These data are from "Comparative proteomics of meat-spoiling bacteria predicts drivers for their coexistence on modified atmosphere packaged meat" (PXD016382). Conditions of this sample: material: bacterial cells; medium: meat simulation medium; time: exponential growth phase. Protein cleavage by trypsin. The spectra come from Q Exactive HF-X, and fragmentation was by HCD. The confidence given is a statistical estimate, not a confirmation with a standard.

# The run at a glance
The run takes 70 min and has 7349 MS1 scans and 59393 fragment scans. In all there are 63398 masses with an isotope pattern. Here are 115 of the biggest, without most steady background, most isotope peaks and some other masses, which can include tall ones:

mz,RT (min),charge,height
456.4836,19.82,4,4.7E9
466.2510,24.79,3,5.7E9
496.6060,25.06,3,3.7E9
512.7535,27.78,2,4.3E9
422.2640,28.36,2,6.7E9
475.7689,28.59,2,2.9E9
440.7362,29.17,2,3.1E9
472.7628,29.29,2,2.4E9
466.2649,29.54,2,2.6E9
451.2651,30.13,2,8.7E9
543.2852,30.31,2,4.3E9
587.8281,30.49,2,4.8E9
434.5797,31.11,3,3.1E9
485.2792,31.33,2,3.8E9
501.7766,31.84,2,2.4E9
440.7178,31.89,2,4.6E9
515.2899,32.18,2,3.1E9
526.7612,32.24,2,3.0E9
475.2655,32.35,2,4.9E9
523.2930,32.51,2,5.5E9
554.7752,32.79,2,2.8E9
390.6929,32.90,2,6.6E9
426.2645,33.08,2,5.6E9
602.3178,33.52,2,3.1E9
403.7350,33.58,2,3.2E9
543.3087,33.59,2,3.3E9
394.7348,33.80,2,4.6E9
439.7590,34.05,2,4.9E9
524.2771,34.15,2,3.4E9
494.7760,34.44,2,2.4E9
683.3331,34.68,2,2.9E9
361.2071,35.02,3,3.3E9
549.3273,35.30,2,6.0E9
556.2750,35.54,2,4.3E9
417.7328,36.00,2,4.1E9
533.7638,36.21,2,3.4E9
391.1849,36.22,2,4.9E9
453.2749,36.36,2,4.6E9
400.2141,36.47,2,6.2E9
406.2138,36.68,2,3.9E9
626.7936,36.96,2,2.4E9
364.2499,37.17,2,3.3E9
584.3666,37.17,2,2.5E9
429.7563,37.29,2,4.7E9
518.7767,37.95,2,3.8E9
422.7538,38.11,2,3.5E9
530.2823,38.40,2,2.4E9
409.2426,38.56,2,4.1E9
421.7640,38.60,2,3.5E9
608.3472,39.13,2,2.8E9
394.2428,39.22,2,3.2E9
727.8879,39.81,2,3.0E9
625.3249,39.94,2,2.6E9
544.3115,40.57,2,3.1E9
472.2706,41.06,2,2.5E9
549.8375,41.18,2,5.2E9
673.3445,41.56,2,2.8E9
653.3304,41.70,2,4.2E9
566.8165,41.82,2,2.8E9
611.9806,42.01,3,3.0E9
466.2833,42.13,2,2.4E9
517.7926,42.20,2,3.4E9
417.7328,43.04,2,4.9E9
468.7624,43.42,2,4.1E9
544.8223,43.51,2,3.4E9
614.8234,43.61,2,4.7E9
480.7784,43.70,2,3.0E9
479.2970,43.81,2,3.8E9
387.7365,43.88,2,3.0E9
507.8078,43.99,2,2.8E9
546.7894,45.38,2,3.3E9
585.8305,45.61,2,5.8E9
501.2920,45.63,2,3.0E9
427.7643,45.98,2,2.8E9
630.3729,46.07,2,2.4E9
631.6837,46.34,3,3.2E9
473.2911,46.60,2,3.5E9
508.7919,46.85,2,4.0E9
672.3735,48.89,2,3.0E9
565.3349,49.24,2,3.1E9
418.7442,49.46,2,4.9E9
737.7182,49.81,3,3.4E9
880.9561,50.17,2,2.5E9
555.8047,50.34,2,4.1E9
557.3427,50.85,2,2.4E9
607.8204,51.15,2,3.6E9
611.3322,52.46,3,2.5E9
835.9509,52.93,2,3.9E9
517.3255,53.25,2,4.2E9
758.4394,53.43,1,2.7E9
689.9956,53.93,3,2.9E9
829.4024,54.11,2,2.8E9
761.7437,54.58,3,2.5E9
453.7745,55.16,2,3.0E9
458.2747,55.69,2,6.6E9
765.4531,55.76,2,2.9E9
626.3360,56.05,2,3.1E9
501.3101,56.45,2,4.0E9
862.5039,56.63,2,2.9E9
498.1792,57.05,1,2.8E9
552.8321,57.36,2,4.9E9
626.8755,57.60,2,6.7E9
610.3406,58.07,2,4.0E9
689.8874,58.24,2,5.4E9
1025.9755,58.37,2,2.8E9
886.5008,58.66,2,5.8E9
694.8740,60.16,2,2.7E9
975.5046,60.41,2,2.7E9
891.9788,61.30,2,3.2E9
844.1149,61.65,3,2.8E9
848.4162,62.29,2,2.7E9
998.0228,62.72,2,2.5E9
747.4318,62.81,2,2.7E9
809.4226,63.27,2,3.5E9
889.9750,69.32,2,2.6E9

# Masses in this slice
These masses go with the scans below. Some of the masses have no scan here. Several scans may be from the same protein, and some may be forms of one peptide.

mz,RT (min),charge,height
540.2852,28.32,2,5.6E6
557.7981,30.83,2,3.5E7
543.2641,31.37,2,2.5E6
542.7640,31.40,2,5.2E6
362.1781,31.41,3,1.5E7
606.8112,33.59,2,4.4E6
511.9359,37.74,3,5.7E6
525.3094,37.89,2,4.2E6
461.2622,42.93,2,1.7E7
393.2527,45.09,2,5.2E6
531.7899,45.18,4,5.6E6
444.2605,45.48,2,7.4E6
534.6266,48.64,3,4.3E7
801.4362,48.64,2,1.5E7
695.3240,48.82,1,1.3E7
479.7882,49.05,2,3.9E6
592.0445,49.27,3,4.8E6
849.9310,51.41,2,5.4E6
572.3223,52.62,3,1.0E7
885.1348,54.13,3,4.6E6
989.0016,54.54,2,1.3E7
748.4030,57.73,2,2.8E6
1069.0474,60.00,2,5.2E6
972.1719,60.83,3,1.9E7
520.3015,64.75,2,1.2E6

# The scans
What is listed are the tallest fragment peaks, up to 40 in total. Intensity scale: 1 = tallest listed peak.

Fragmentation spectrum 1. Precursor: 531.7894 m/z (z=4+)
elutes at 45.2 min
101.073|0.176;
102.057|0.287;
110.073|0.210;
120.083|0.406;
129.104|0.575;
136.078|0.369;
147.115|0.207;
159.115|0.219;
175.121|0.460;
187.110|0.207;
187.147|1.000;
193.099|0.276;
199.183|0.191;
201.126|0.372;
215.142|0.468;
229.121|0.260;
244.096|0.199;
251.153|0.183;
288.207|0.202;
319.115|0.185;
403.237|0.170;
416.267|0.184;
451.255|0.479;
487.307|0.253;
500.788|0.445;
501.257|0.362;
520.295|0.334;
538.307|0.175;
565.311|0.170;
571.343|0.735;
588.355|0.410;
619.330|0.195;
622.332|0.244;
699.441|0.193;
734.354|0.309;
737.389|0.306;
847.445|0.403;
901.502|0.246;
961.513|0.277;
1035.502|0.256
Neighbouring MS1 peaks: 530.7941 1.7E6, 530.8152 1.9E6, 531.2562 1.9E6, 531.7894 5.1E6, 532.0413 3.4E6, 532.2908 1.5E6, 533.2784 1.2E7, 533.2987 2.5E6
Putative IDs:
#1 TIHSVLTENEVSDKPWIR [confident, 99%]
Protein: NUDIX domain-containing protein (C122C_0970, A0A9Q3SVZ6)
Marked peaks: 175.121 y1, 288.207 y2, 571.343 y4, 699.441 y5, 901.502 y7, 451.255 y7++, 500.788 y8++, 565.311 y9++, 622.332 y10++, 215.142 b2, 538.307 b5, 520.295 b5-H2O, 187.147 a2, 159.115 internal-SV-CO, 187.110 internal-SV, 201.126 internal-EV-CO, 229.121 internal-EV, 244.096 internal-EN, 251.153 internal-IH, 102.057 immonium E, 110.073 immonium H

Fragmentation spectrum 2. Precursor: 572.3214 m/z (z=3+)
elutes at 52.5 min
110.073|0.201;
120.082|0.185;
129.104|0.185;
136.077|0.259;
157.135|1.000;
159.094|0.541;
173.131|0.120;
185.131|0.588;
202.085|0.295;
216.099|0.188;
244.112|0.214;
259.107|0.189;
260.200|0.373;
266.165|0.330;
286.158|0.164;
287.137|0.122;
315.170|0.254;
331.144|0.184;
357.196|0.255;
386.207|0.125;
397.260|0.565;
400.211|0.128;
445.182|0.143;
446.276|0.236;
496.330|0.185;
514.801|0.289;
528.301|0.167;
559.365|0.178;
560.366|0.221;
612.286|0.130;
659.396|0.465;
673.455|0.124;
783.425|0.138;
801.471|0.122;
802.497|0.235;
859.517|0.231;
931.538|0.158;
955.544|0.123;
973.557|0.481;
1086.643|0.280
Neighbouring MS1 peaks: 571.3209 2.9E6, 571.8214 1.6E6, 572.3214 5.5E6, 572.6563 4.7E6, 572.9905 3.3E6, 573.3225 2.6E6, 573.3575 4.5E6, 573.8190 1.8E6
Putative IDs:
#1 LANSGWINSIYVHKI [confident, 99%]
Protein: MucBP domain-containing protein (C122C_1933, A0A9Q3XSS5)
Marked peaks: 260.200 y2, 397.260 y3, 496.330 y4, 659.396 y5, 859.517 y7, 973.557 y8, 1086.643 y9, 185.131 b2, 386.207 b4, 955.544 y8-H2O, 612.286 b6-NH3, 783.425 b14-H2O++, 157.135 a2, 202.085 internal-NS, 244.112 internal-GW, 259.107 internal-NSG, 266.165 internal-HK, 315.170 internal-INS, 331.144 internal-SGW, 357.196 internal-GWI, 528.301 internal-YVHK, 110.073 immonium H, 136.077 immonium Y, 159.094 immonium W

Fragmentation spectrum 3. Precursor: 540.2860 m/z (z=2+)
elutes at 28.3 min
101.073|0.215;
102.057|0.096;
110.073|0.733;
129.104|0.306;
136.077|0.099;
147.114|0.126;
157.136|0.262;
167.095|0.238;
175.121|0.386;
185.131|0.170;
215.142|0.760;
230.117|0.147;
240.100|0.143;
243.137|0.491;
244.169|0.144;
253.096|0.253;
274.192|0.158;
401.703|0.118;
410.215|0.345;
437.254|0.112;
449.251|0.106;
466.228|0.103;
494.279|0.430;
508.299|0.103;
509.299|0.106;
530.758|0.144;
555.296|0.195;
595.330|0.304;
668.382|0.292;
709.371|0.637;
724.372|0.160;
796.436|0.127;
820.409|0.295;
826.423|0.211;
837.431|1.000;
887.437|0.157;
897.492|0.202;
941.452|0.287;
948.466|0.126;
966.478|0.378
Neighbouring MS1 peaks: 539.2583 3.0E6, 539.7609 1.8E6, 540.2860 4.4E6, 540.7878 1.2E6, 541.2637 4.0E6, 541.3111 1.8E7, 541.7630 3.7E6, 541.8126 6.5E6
Putative IDs:
#1 IEQNTGYVR [confident, 99%]
Protein: UDP-N-acetylglucosamine--peptide N-acetylglucosaminyltransferase GtfA subunit (gtfA, A0ABM9V643)
Marked peaks: 175.121 y1, 274.192 y2, 437.254 y3, 494.279 y4, 595.330 y5, 709.371 y6, 837.431 y7, 966.478 y8, 243.137 b2, 820.409 y7-NH3, 410.215 y7-H2O++, 948.466 y8-H2O, 887.437 b8-H2O, 215.142 a2, 101.073 immonium Q, 102.057 immonium E, 136.077 immonium Y

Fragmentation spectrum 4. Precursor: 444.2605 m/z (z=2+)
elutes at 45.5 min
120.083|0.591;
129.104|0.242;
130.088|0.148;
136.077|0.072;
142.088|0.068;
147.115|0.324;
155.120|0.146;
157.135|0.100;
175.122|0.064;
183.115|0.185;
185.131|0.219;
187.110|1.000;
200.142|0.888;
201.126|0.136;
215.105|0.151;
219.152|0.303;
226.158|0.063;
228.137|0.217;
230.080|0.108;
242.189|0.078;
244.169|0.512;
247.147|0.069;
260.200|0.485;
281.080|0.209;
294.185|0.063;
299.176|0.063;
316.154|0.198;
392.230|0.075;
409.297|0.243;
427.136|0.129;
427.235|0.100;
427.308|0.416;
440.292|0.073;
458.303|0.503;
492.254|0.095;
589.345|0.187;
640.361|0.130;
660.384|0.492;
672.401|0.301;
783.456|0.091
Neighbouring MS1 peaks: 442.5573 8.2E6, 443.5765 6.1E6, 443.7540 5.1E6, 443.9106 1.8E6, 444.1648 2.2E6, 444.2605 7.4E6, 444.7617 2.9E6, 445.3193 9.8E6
Putative IDs:
#1 NLAMPTLK [confident, 99%]
Protein: Uncharacterized protein (C122C_1230, A0A9Q3XTX5)
Marked peaks: 147.115 y1, 260.200 y2, 458.303 y4, 589.345 y5, 660.384 y6, 228.137 b2, 299.176 b3, 129.104 y1-H2O, 130.088 y1-NH3, 242.189 y2-H2O, 440.292 y4-H2O, 200.142 a2

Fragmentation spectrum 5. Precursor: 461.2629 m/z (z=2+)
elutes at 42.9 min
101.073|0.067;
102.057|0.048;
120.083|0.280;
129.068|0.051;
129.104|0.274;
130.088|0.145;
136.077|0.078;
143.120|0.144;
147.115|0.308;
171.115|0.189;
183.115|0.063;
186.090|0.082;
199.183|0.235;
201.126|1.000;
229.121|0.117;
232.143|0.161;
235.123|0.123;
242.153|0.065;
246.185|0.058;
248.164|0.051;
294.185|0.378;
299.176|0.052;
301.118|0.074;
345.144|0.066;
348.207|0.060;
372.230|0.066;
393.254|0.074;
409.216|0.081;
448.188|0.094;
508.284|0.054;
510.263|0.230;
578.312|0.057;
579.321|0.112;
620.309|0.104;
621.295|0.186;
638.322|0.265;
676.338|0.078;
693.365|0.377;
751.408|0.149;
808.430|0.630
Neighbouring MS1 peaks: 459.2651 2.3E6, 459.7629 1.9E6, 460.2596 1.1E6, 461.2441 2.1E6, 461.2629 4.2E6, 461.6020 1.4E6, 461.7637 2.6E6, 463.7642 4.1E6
Putative IDs:
#1 LGIQTDFK [confident, 99%]
Protein: Uncharacterized protein (C122C_1230, A0A9Q3XTX5)
Marked peaks: 147.115 y1, 294.185 y2, 409.216 y3, 510.263 y4, 638.322 y5, 751.408 y6, 808.430 y7, 171.115 b2, 129.104 y1-H2O, 130.088 y1-NH3, 620.309 y5-H2O, 621.295 y5-NH3, 143.120 a2, 242.153 internal-IQ, 299.176 internal-GIQ, 345.144 internal-QTD, 101.073 immonium Q, 120.083 immonium F

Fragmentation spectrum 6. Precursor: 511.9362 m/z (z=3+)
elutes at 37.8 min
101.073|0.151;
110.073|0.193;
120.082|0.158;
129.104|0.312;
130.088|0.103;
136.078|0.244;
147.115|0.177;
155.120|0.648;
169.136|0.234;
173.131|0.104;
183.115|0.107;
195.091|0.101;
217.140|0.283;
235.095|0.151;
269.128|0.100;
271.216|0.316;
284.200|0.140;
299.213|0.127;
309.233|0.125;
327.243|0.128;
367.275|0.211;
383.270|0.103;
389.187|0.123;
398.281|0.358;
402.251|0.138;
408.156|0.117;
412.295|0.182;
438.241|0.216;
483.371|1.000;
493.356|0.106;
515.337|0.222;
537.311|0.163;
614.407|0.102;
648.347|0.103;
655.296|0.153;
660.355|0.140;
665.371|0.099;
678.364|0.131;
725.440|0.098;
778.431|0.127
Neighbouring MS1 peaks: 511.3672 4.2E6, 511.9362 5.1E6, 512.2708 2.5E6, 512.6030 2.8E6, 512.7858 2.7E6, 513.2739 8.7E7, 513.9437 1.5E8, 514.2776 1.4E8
Putative IDs:
#1 LMGHSELTQVYQK [probable, 90%]
Protein: UDP-N-acetylglucosamine--peptide N-acetylglucosaminyltransferase GtfA subunit (gtfA, A0ABM9V643)
Marked peaks: 147.115 y1, 438.241 y3, 537.311 y4, 665.371 y5, 655.296 b6, 129.104 y1-H2O, 130.088 y1-NH3, 648.347 y5-NH3, 217.140 a2, 101.073 immonium Q, 110.073 immonium H, 136.078 immonium Y

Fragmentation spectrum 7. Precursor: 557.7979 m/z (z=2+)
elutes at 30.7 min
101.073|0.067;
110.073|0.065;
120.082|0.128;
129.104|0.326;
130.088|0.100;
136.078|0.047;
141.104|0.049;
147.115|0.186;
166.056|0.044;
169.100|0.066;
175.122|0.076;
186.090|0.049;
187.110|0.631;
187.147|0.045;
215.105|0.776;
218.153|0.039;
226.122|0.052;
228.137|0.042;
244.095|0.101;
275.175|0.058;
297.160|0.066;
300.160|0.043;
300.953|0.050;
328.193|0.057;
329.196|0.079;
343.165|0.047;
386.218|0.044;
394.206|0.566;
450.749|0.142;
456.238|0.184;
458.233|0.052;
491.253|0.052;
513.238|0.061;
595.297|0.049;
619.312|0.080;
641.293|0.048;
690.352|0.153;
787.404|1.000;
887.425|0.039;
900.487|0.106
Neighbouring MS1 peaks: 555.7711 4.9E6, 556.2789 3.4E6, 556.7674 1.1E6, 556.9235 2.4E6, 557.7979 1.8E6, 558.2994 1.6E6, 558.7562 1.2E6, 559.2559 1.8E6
Putative IDs:
#1 DVLPAQSEQK [confident, 99%]
Protein: UPF0223 family protein (C122C_0301, A0A9Q3SUN0)
Marked peaks: 147.115 y1, 275.175 y2, 491.253 y4, 619.312 y5, 690.352 y6, 787.404 y7, 394.206 y7++, 900.487 y8, 450.749 y8++, 215.105 b2, 328.193 b3, 129.104 y1-H2O, 130.088 y1-NH3, 187.110 a2, 141.104 internal-PA-CO, 169.100 internal-PA, 297.160 internal-PAQ, 513.238 internal-PAQSE, 641.293 internal-PAQSEQ, 101.073 immonium Q

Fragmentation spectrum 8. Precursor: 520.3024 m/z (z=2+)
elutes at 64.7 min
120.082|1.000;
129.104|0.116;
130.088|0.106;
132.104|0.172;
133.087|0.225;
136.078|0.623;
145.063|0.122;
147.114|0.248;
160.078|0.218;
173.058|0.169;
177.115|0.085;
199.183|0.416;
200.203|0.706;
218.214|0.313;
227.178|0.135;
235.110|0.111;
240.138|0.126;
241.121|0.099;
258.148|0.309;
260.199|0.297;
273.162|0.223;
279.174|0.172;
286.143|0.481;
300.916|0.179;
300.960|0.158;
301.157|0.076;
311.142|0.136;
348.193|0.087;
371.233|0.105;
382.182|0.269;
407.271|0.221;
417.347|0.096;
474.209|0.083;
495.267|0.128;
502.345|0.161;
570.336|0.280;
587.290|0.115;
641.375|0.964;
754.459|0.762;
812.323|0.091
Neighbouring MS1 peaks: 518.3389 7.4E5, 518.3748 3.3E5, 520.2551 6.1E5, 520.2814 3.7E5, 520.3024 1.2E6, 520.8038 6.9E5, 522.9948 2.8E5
Putative IDs:
#1 N(+0.98)GLIAYFLK [confident, 98%]
Protein: UDP-N-acetylglucosamine--peptide N-acetylglucosaminyltransferase GtfA subunit (gtfA, A0ABM9V643)
Marked peaks: 147.114 y1, 260.199 y2, 407.271 y3, 570.336 y4, 641.375 y5, 754.459 y6, 173.058 b2, 286.143 b3, 129.104 y1-H2O, 130.088 y1-NH3, 145.063 a2, 258.148 a3, 199.183 internal-LI-CO, 227.178 internal-LI, 235.110 internal-AY, 311.142 internal-YF, 348.193 internal-IAY, 382.182 internal-AYF, 495.267 internal-IAYF, 120.082 immonium F, 136.078 immonium Y

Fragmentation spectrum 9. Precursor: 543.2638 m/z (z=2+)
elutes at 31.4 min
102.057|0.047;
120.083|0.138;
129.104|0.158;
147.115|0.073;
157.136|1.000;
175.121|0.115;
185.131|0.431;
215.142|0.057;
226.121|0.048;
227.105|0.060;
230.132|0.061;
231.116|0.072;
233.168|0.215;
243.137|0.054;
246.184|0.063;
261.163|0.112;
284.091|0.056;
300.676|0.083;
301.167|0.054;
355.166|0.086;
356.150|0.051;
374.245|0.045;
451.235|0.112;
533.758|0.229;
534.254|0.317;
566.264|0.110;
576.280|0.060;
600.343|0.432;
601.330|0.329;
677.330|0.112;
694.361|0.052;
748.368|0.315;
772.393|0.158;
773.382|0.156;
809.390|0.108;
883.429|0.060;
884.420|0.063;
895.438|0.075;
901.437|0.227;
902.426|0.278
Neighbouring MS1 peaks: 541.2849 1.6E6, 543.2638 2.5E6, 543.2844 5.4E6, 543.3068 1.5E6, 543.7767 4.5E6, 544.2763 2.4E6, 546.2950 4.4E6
Putative IDs:
#1 QFDKDFER with an M+1 precursor [probable, 90%]
Protein: UPF0223 family protein (C122C_0301, A0A9Q3SUN0)
Marked peaks: 175.121 y1, 451.235 y3, 566.264 y4, 694.361 y5, 809.390 y6, 677.330 y5-NH3, 533.758 prec-H2O++, 534.254 prec-NH3++, 102.057 immonium E, 120.083 immonium F

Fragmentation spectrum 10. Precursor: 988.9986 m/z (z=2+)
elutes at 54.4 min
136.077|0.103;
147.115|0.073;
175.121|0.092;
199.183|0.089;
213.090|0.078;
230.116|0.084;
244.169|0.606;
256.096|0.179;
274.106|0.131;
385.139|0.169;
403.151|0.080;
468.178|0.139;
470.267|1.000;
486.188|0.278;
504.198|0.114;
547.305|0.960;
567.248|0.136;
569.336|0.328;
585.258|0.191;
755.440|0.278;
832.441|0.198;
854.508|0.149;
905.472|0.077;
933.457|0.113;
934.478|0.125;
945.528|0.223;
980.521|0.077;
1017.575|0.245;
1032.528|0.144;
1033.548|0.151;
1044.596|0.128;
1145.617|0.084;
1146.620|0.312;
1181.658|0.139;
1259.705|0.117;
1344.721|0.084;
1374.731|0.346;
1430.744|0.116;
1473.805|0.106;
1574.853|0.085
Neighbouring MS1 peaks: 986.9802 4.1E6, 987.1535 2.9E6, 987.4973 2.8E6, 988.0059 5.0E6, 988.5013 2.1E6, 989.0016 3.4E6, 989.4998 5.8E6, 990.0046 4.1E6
Putative IDs:
#1 DGTETVDLEYVSVVPEPK [confident, 99%]
Protein: NUDIX domain-containing protein (C122C_0970, A0A9Q3SVZ6)
Marked peaks: 147.115 y1, 244.169 y2, 470.267 y4, 569.336 y5, 755.440 y7, 854.508 y8, 1017.575 y9, 1146.620 y10, 1259.705 y11, 1374.731 y12, 1473.805 y13, 1574.853 y14, 274.106 b3, 403.151 b4, 504.198 b5, 256.096 b3-H2O, 385.139 b4-H2O, 486.188 b5-H2O, 585.258 b6-H2O, 136.077 immonium Y

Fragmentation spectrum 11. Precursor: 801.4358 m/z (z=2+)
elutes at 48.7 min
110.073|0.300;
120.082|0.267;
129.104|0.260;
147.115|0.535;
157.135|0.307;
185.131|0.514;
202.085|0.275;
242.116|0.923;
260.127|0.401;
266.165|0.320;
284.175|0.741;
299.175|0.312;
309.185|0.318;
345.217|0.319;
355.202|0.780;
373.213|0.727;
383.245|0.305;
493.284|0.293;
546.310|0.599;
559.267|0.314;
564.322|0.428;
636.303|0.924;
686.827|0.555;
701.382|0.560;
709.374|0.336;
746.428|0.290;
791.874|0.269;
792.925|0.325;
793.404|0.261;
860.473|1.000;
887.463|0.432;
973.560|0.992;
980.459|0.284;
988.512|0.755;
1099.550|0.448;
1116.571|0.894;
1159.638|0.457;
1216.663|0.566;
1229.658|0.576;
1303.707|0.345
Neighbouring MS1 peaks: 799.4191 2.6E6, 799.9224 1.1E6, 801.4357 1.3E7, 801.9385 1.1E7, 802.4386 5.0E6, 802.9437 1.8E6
Against scan 2, the neutral mass is about 113.09 Da lighter. Recurring here: that scan's b2. Shifted by that mass: that scan's y2 to 147.115 (y1 here), y3 to 284.175 (y2 here), y4 to 383.245 (y3 here), y5 to 546.310 (y4 here), y7 to 746.428 (y6 here).
Putative IDs:
#1 LANSGWINSIYVHK [confident, 99%]
Protein: MucBP domain-containing protein (C122C_1933, A0A9Q3XSS5)
Marked peaks: 147.115 y1, 284.175 y2, 383.245 y3, 546.310 y4, 746.428 y6, 860.473 y7, 973.560 y8, 1159.638 y9, 1216.663 y10, 1303.707 y11, 709.374 y12++, 185.131 b2, 299.175 b3, 129.104 y1-H2O, 266.165 y2-H2O, 157.135 a2, 792.925 prec-NH3++, 110.073 immonium H

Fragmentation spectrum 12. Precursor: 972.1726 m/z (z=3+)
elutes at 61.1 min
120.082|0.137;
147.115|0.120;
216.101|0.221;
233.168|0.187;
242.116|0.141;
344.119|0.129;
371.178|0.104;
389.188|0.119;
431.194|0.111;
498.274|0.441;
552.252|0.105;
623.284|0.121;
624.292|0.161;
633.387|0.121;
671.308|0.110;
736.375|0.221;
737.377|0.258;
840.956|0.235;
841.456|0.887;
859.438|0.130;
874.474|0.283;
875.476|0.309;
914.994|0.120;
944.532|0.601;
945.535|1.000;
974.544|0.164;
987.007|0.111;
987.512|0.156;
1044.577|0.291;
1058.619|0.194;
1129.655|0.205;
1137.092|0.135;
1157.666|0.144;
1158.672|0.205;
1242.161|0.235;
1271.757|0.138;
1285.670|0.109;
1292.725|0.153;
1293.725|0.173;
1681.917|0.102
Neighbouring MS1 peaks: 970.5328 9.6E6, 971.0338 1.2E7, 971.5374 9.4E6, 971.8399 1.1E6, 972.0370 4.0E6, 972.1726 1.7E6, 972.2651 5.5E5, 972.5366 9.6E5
Putative IDs:
#1 TNQSPIWIYYENIATHEQLLPPER with an M+2 precursor [possible, 50%]
Protein: MucBP domain-containing protein (C122C_1933, A0A9Q3XSS5), if the peptide is right
Marked peaks: 498.274 y4, 987.007 y16++, 216.101 b2, 431.194 b4, 624.292 b6-NH3, 987.512 y16++ M+1

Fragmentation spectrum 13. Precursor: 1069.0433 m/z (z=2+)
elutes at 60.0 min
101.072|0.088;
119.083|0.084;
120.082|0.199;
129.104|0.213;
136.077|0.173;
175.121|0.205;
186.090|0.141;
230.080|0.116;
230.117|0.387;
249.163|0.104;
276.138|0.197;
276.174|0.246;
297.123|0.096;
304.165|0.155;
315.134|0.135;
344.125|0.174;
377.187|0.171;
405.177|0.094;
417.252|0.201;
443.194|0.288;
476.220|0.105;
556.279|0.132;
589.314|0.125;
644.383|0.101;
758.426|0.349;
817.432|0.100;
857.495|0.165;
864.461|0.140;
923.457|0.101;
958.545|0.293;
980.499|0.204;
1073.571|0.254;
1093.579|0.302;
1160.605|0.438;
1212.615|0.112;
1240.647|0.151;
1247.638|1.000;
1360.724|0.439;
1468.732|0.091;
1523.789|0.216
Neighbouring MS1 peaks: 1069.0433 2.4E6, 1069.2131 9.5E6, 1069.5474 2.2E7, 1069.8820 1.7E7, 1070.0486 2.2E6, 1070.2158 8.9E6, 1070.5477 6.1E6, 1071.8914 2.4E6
Putative IDs:
#1 DNNVLIQQTMNVTEYLNK [probable, 90%]
Protein: Uncharacterized protein (C122C_1230, A0A9Q3XTX5)
Marked peaks: 1212.615 y10, 1468.732 y12, 230.080 b2, 344.125 b3, 443.194 b4, 556.279 b5, 129.104 y1-H2O, 101.072 immonium Q, 136.077 immonium Y

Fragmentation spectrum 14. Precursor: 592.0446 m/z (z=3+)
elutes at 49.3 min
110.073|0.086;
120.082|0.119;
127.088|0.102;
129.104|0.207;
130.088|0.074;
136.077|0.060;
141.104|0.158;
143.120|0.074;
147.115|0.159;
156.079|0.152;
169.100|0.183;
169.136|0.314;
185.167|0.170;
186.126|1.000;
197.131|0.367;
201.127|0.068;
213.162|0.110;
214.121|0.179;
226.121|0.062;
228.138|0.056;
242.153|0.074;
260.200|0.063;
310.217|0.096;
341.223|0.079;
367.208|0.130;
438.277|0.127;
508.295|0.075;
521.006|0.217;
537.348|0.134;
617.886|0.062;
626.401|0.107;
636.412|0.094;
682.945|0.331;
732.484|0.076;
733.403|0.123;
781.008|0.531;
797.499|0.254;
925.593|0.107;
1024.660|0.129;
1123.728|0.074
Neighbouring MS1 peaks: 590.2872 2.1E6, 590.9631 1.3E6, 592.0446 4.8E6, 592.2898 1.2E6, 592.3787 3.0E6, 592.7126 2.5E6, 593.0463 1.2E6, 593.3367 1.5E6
Putative IDs:
#1 NVPVIQVVKPQQALIK [confident, 99%]
Protein: N-(5'-phosphoribosyl)anthranilate isomerase (trpF, A0A9Q3SVE8)
Marked peaks: 147.115 y1, 260.200 y2, 797.499 y7, 925.593 y8, 1024.660 y9, 1123.728 y10, 626.401 y11++, 682.945 y12++, 732.484 y13++, 781.008 y14++, 521.006 y14+++, 214.121 b2, 129.104 y1-H2O, 130.088 y1-NH3, 617.886 y11-NH3++, 186.126 a2, 169.136 internal-VP-CO, 185.167 internal-VI-CO, 197.131 internal-VP, 213.162 internal-VI, 226.121 internal-PQ, 228.138 internal-QV, 242.153 internal-IQ, 310.217 internal-PVI, 341.223 internal-VIQ, 438.277 internal-PVIQ, 537.348 internal-PVIQV, 636.412 internal-PVIQVV

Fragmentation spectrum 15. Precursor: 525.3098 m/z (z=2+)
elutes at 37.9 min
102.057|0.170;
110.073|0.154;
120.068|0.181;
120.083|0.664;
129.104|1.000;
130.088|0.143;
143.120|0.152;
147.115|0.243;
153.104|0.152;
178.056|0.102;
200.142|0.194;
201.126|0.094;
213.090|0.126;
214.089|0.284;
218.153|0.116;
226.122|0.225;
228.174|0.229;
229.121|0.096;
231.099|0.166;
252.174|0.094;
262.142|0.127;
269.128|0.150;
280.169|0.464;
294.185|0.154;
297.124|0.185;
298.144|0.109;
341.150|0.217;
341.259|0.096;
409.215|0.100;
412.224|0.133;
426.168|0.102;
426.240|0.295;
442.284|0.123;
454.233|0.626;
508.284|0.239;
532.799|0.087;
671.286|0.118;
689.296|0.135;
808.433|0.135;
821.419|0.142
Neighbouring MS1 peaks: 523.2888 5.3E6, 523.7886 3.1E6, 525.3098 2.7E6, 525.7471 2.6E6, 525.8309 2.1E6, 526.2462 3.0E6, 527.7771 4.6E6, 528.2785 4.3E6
Relative to scan 5, this peptide measures about 128.09 Da heavier. The peaks in common include scan 5's y1, y2, y3 and y7.
Putative IDs:
#1 KLGIQTDFK [confident, 98%]
Protein: Uncharacterized protein (C122C_1230, A0A9Q3XTX5)
Marked peaks: 147.115 y1, 294.185 y2, 409.215 y3, 808.433 y7, 130.088 y1-NH3, 120.083 immonium F

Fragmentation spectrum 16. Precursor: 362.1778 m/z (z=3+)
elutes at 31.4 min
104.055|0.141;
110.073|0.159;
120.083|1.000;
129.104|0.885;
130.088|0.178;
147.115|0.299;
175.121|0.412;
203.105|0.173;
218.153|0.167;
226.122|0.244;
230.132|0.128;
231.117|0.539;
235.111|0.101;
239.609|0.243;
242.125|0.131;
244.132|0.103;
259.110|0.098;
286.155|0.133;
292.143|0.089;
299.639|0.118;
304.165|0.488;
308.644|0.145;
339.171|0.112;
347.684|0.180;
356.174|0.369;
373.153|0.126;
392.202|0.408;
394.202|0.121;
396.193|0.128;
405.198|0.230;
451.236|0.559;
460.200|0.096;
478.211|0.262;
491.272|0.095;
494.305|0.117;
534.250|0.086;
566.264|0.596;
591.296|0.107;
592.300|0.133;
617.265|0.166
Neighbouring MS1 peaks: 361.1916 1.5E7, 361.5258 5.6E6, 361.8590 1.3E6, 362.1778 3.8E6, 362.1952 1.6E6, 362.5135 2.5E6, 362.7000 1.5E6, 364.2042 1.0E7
Putative IDs:
#1 QFDKDFER [confident, 99%]
Protein: UPF0223 family protein (C122C_0301, A0A9Q3SUN0)
Marked peaks: 175.121 y1, 304.165 y2, 451.236 y3, 226.122 y3++, 566.264 y4, 347.684 y5++, 405.198 y6++, 286.155 y2-H2O, 339.171 y5-NH3++, 396.193 y6-H2O++, 259.110 b2-NH3, 373.153 b3-H2O, 617.265 b5-NH3, 308.644 b5-H2O++, 356.174 prec-H2O+++, 244.132 internal-DK, 120.083 immonium F

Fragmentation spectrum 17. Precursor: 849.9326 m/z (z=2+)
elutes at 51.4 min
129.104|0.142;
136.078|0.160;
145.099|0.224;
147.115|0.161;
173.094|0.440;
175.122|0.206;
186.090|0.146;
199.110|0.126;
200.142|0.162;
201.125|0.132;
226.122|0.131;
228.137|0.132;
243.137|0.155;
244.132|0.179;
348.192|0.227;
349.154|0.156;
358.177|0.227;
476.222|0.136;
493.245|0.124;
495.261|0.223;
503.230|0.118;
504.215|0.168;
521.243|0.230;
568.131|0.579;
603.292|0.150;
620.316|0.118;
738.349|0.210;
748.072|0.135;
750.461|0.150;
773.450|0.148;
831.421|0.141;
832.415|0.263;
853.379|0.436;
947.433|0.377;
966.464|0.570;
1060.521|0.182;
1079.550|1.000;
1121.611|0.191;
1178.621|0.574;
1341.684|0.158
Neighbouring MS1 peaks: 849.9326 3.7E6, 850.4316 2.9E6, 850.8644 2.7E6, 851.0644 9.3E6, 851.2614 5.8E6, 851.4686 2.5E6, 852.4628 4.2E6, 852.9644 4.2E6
Putative IDs:
#1 TAANYVLLDNEFGSGK [confident, 99%]
Protein: N-(5'-phosphoribosyl)anthranilate isomerase (trpF, A0A9Q3SVE8)
Marked peaks: 147.115 y1, 348.192 y4, 495.261 y5, 738.349 y7, 853.379 y8, 966.464 y9, 1079.550 y10, 1178.621 y11, 1341.684 y12, 173.094 b2, 244.132 b3, 358.177 b4, 521.243 b5, 620.316 b6, 129.104 y1-H2O, 226.122 b3-H2O, 503.230 b5-H2O, 504.215 b5-NH3, 145.099 a2, 493.245 a5, 186.090 internal-AN, 349.154 internal-ANY, 136.078 immonium Y

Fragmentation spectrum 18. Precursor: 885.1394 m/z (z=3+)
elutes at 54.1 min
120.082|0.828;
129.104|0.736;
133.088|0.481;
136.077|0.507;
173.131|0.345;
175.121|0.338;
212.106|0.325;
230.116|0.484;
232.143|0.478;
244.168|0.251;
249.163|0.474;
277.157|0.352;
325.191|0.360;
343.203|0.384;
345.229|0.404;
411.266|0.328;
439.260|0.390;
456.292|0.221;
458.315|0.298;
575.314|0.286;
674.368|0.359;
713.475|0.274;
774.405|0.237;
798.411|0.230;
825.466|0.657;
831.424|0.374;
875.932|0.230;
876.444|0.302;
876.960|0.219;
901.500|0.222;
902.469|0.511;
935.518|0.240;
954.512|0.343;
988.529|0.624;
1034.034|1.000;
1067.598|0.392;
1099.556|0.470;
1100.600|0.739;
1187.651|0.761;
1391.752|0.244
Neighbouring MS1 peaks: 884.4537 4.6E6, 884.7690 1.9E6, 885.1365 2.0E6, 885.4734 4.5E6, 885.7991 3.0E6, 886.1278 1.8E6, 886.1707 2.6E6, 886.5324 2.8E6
Putative IDs:
#1 QTLIMPFQVHNGDAISGAVQSVNAR [probable, 90%]
Protein: Uncharacterized protein (C122C_1230, A0A9Q3XTX5)
Marked peaks: 175.121 y1, 674.368 y6, 901.500 y9, 988.529 y10, 798.411 y16++, 1034.034 y20++, 1099.556 y21++, 230.116 b2, 343.203 b3, 456.292 b4, 876.960 b16++, 212.106 b2-H2O, 325.191 b3-H2O, 439.260 b4-NH3, 120.082 immonium F
Probable co-eluting peptide: YLTGFSGGTGDGVVIIGR, 2+, precursor 884.97. Ions: 232.143 y2, 277.157 b2, 345.229 y3, 458.315 y4, 713.475 y7, 1187.651 y13, 1391.752 y15

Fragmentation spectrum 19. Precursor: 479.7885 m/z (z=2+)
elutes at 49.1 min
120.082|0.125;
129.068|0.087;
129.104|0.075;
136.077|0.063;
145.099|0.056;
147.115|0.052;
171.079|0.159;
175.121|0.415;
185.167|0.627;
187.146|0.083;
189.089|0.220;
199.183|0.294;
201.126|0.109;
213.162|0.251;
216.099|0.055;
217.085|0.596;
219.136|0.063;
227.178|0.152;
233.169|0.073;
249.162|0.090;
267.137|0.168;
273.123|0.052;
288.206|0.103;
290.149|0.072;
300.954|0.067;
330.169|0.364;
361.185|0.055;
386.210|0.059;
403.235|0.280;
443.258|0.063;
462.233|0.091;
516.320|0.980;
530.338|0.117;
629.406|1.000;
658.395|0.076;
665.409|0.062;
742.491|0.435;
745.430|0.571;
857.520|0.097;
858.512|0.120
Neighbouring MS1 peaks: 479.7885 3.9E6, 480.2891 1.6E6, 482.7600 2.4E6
Putative IDs:
#1 TDIIILDR [confident, 99%]
Protein: UDP-N-acetylglucosamine--peptide N-acetylglucosaminyltransferase GtfA subunit (gtfA, A0ABM9V643)
Marked peaks: 175.121 y1, 290.149 y2, 403.235 y3, 516.320 y4, 629.406 y5, 742.491 y6, 857.520 y7, 217.085 b2, 330.169 b3, 443.258 b4, 273.123 y2-NH3, 386.210 y3-NH3, 189.089 a2, 199.183 internal-II-CO, 227.178 internal-II

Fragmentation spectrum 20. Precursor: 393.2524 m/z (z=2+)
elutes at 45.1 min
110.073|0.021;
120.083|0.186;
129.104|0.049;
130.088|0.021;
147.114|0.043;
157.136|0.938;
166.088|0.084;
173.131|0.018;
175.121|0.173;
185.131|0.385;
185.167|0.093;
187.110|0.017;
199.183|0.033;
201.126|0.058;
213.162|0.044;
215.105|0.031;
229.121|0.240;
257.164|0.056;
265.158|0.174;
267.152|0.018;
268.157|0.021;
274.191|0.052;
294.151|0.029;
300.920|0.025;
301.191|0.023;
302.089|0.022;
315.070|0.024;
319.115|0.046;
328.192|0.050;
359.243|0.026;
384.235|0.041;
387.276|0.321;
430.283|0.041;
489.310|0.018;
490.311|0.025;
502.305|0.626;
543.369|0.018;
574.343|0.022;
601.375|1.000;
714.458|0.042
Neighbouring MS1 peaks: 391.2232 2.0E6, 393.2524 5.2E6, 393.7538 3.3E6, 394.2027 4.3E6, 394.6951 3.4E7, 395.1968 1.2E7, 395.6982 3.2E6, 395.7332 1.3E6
Putative IDs:
#1 ALVDIVR [confident, 99%]
Protein: N-(5'-phosphoribosyl)anthranilate isomerase (trpF, A0A9Q3SVE8)
Marked peaks: 175.121 y1, 274.191 y2, 387.276 y3, 502.305 y4, 601.375 y5, 301.191 y5++, 714.458 y6, 185.131 b2, 257.164 y2-NH3, 157.136 a2, 185.167 internal-LV-CO, 187.110 internal-VD-CO, 201.126 internal-DI-CO, 213.162 internal-LV, 215.105 internal-VD, 229.121 internal-DI, 328.192 internal-LVD

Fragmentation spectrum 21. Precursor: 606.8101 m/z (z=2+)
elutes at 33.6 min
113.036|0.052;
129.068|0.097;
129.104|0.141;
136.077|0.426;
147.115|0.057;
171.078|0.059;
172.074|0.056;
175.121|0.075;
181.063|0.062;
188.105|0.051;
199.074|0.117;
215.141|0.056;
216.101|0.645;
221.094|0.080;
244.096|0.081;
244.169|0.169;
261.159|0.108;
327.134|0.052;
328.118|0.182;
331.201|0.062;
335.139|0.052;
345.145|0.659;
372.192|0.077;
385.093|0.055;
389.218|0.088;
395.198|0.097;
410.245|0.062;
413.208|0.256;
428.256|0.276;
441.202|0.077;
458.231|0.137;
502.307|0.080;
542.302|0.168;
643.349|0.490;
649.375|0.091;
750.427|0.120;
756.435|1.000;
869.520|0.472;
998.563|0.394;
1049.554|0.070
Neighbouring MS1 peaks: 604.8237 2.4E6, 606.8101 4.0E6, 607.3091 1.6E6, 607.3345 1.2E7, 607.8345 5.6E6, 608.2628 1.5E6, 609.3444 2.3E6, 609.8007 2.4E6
Putative IDs:
#1 YGNQTFIQNK [confident, 99%]
Protein: UDP-N-acetylglucosamine--peptide N-acetylglucosaminyltransferase GtfA subunit (gtfA, A0ABM9V643)
Marked peaks: 147.115 y1, 261.159 y2, 389.218 y3, 502.307 y4, 649.375 y5, 750.427 y6, 1049.554 y9, 221.094 b2, 335.139 b3, 129.104 y1-H2O, 372.192 y3-NH3, 136.077 immonium Y
Probable co-eluting peptide: TNEIITNPSPK, 2+, precursor 607.33. Ions: 216.101 b2, 244.169 y2, 331.201 y3, 345.145 b3, 428.256 y4, 458.231 b4, 542.302 y5, 643.349 y6, 756.435 y7, 869.520 y8, 998.563 y9

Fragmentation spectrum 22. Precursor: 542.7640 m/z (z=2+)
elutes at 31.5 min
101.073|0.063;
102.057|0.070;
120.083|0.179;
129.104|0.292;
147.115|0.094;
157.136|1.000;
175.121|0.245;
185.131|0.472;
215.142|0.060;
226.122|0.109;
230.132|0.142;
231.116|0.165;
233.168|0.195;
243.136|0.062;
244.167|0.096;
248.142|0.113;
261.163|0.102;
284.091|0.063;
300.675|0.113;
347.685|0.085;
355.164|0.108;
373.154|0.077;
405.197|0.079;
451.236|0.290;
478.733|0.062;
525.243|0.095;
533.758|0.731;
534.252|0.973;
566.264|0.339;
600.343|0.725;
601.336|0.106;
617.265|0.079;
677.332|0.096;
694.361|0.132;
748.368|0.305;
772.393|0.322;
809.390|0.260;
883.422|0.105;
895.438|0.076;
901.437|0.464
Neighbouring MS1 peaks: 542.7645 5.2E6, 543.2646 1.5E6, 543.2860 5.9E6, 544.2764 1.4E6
The same neutral mass as scan 16, in a different charge state and at about the same time. The peaks in common include scan 16's y1, y3, y4, y5++ and y6++.
Putative IDs:
#1 QFDKDFER [confident, 99%]
Protein: UPF0223 family protein (C122C_0301, A0A9Q3SUN0)
Marked peaks: 175.121 y1, 451.236 y3, 566.264 y4, 694.361 y5, 347.685 y5++, 809.390 y6, 405.197 y6++, 478.733 y7++, 677.332 y5-NH3, 373.154 b3-H2O, 617.265 b5-NH3, 101.073 a1, 248.142 a2, 533.758 prec-H2O++, 534.252 prec-NH3++, 102.057 immonium E, 120.083 immonium F

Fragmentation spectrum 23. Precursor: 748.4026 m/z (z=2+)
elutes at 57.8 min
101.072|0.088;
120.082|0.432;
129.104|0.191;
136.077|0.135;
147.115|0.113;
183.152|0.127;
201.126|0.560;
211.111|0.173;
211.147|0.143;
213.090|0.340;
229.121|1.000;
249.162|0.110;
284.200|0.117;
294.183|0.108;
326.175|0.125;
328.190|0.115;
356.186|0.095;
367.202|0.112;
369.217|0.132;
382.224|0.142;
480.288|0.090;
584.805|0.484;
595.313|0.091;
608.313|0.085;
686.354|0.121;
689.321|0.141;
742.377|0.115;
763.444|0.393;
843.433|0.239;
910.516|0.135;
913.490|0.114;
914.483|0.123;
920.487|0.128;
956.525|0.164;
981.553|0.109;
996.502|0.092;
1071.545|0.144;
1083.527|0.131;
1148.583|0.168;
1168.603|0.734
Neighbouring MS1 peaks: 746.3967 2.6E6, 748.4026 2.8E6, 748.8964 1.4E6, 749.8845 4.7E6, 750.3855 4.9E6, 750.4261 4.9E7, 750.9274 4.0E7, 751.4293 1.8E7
Putative IDs:
#1 EVVPDITFDIYGK [probable, 90%]
Protein: UDP-N-acetylglucosamine--peptide N-acetylglucosaminyltransferase GtfA subunit (gtfA, A0ABM9V643)
Marked peaks: 147.115 y1, 367.202 y3, 480.288 y4, 595.313 y5, 843.433 y7, 956.525 y8, 1071.545 y9, 1168.603 y10, 584.805 y10++, 229.121 b2, 328.190 b3, 129.104 y1-H2O, 211.111 b2-H2O, 201.126 a2, 213.090 internal-PD, 326.175 internal-PDI, 689.321 internal-PDITFD, 120.082 immonium F, 136.077 immonium Y
Probable co-eluting peptide: GVQLINHGEEALAFPGTTLFK, 3+, precursor 748.08. Ions: 294.183 y2, 763.444 y7, 910.516 y8, 981.553 y9, 1148.583 b11

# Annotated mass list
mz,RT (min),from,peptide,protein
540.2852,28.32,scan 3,IEQNTGYVR,gtfA
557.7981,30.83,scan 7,DVLPAQSEQK,UPF0223 family protein (A0A9Q3SUN0)
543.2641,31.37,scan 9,QFDKDFER with an M+1 precursor,UPF0223 family protein (A0A9Q3SUN0)
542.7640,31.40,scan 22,QFDKDFER,UPF0223 family protein (A0A9Q3SUN0)
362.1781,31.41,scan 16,QFDKDFER,UPF0223 family protein (A0A9Q3SUN0)
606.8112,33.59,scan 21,YGNQTFIQNK,gtfA
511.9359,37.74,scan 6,LMGHSELTQVYQK,gtfA
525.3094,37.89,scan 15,KLGIQTDFK,Uncharacterized protein (A0A9Q3XTX5)
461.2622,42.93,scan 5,LGIQTDFK,Uncharacterized protein (A0A9Q3XTX5)
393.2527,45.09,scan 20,ALVDIVR,trpF
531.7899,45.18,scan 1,TIHSVLTENEVSDKPWIR,NUDIX domain-containing protein (A0A9Q3SVZ6)
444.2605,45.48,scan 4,NLAMPTLK,Uncharacterized protein (A0A9Q3XTX5)
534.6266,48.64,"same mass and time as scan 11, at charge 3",LANSGWINSIYVHK,MucBP domain-containing protein (A0A9Q3XSS5)
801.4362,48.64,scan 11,LANSGWINSIYVHK,MucBP domain-containing protein (A0A9Q3XSS5)
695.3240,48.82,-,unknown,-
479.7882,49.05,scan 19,TDIIILDR,gtfA
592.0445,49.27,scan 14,NVPVIQVVKPQQALIK,trpF
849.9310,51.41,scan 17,TAANYVLLDNEFGSGK,trpF
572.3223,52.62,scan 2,LANSGWINSIYVHKI,MucBP domain-containing protein (A0A9Q3XSS5)
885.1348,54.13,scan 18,QTLIMPFQVHNGDAISGAVQSVNAR,Uncharacterized protein (A0A9Q3XTX5)
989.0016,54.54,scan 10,DGTETVDLEYVSVVPEPK,NUDIX domain-containing protein (A0A9Q3SVZ6)
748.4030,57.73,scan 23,EVVPDITFDIYGK,gtfA
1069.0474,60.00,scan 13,DNNVLIQQTMNVTEYLNK,Uncharacterized protein (A0A9Q3XTX5)
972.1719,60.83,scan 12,TNQSPIWIYYENIATHEQLLPPER with an M+2 precursor (only a guess),"MucBP domain-containing protein (A0A9Q3XSS5), if the peptide is right"
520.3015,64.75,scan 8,N(+0.98)GLIAYFLK,gtfA

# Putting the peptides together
- Scans 1 and 10: 2 peptides of NUDIX domain-containing protein (C122C_0970, A0A9Q3SVZ6). These scans cover residues 119-136 and 145-162 of its 166 residues.
- Scans 2 and 11: 2 peptides of MucBP domain-containing protein (C122C_1933, A0A9Q3XSS5). These scans cover residues 215-229 of its 229 residues. Scan 12 may belong here too.
- Scans 3, 6, 8, 19, 21 and 23: 6 peptides of UDP-N-acetylglucosamine--peptide N-acetylglucosaminyltransferase GtfA subunit (gtfA, A0ABM9V643). These scans cover residues 95-103, 197-205, 212-219, 346-358, 380-392 and 426-435 of its 502 residues.
- Scans 4, 5, 13, 15 and 18: 5 peptides of Uncharacterized protein (C122C_1230, A0A9Q3XTX5). These scans cover residues 21-38, 42-66, 121-128 and 138-146 of its 244 residues.
- Scans 7, 9, 16 and 22: 2 peptides of UPF0223 family protein (C122C_0301, A0A9Q3SUN0). These scans cover residues 50-67 of its 90 residues.
- Scans 14, 17 and 20: 3 peptides of N-(5'-phosphoribosyl)anthranilate isomerase (trpF, A0A9Q3SVE8). These scans cover residues 98-129 and 188-194 of its 200 residues.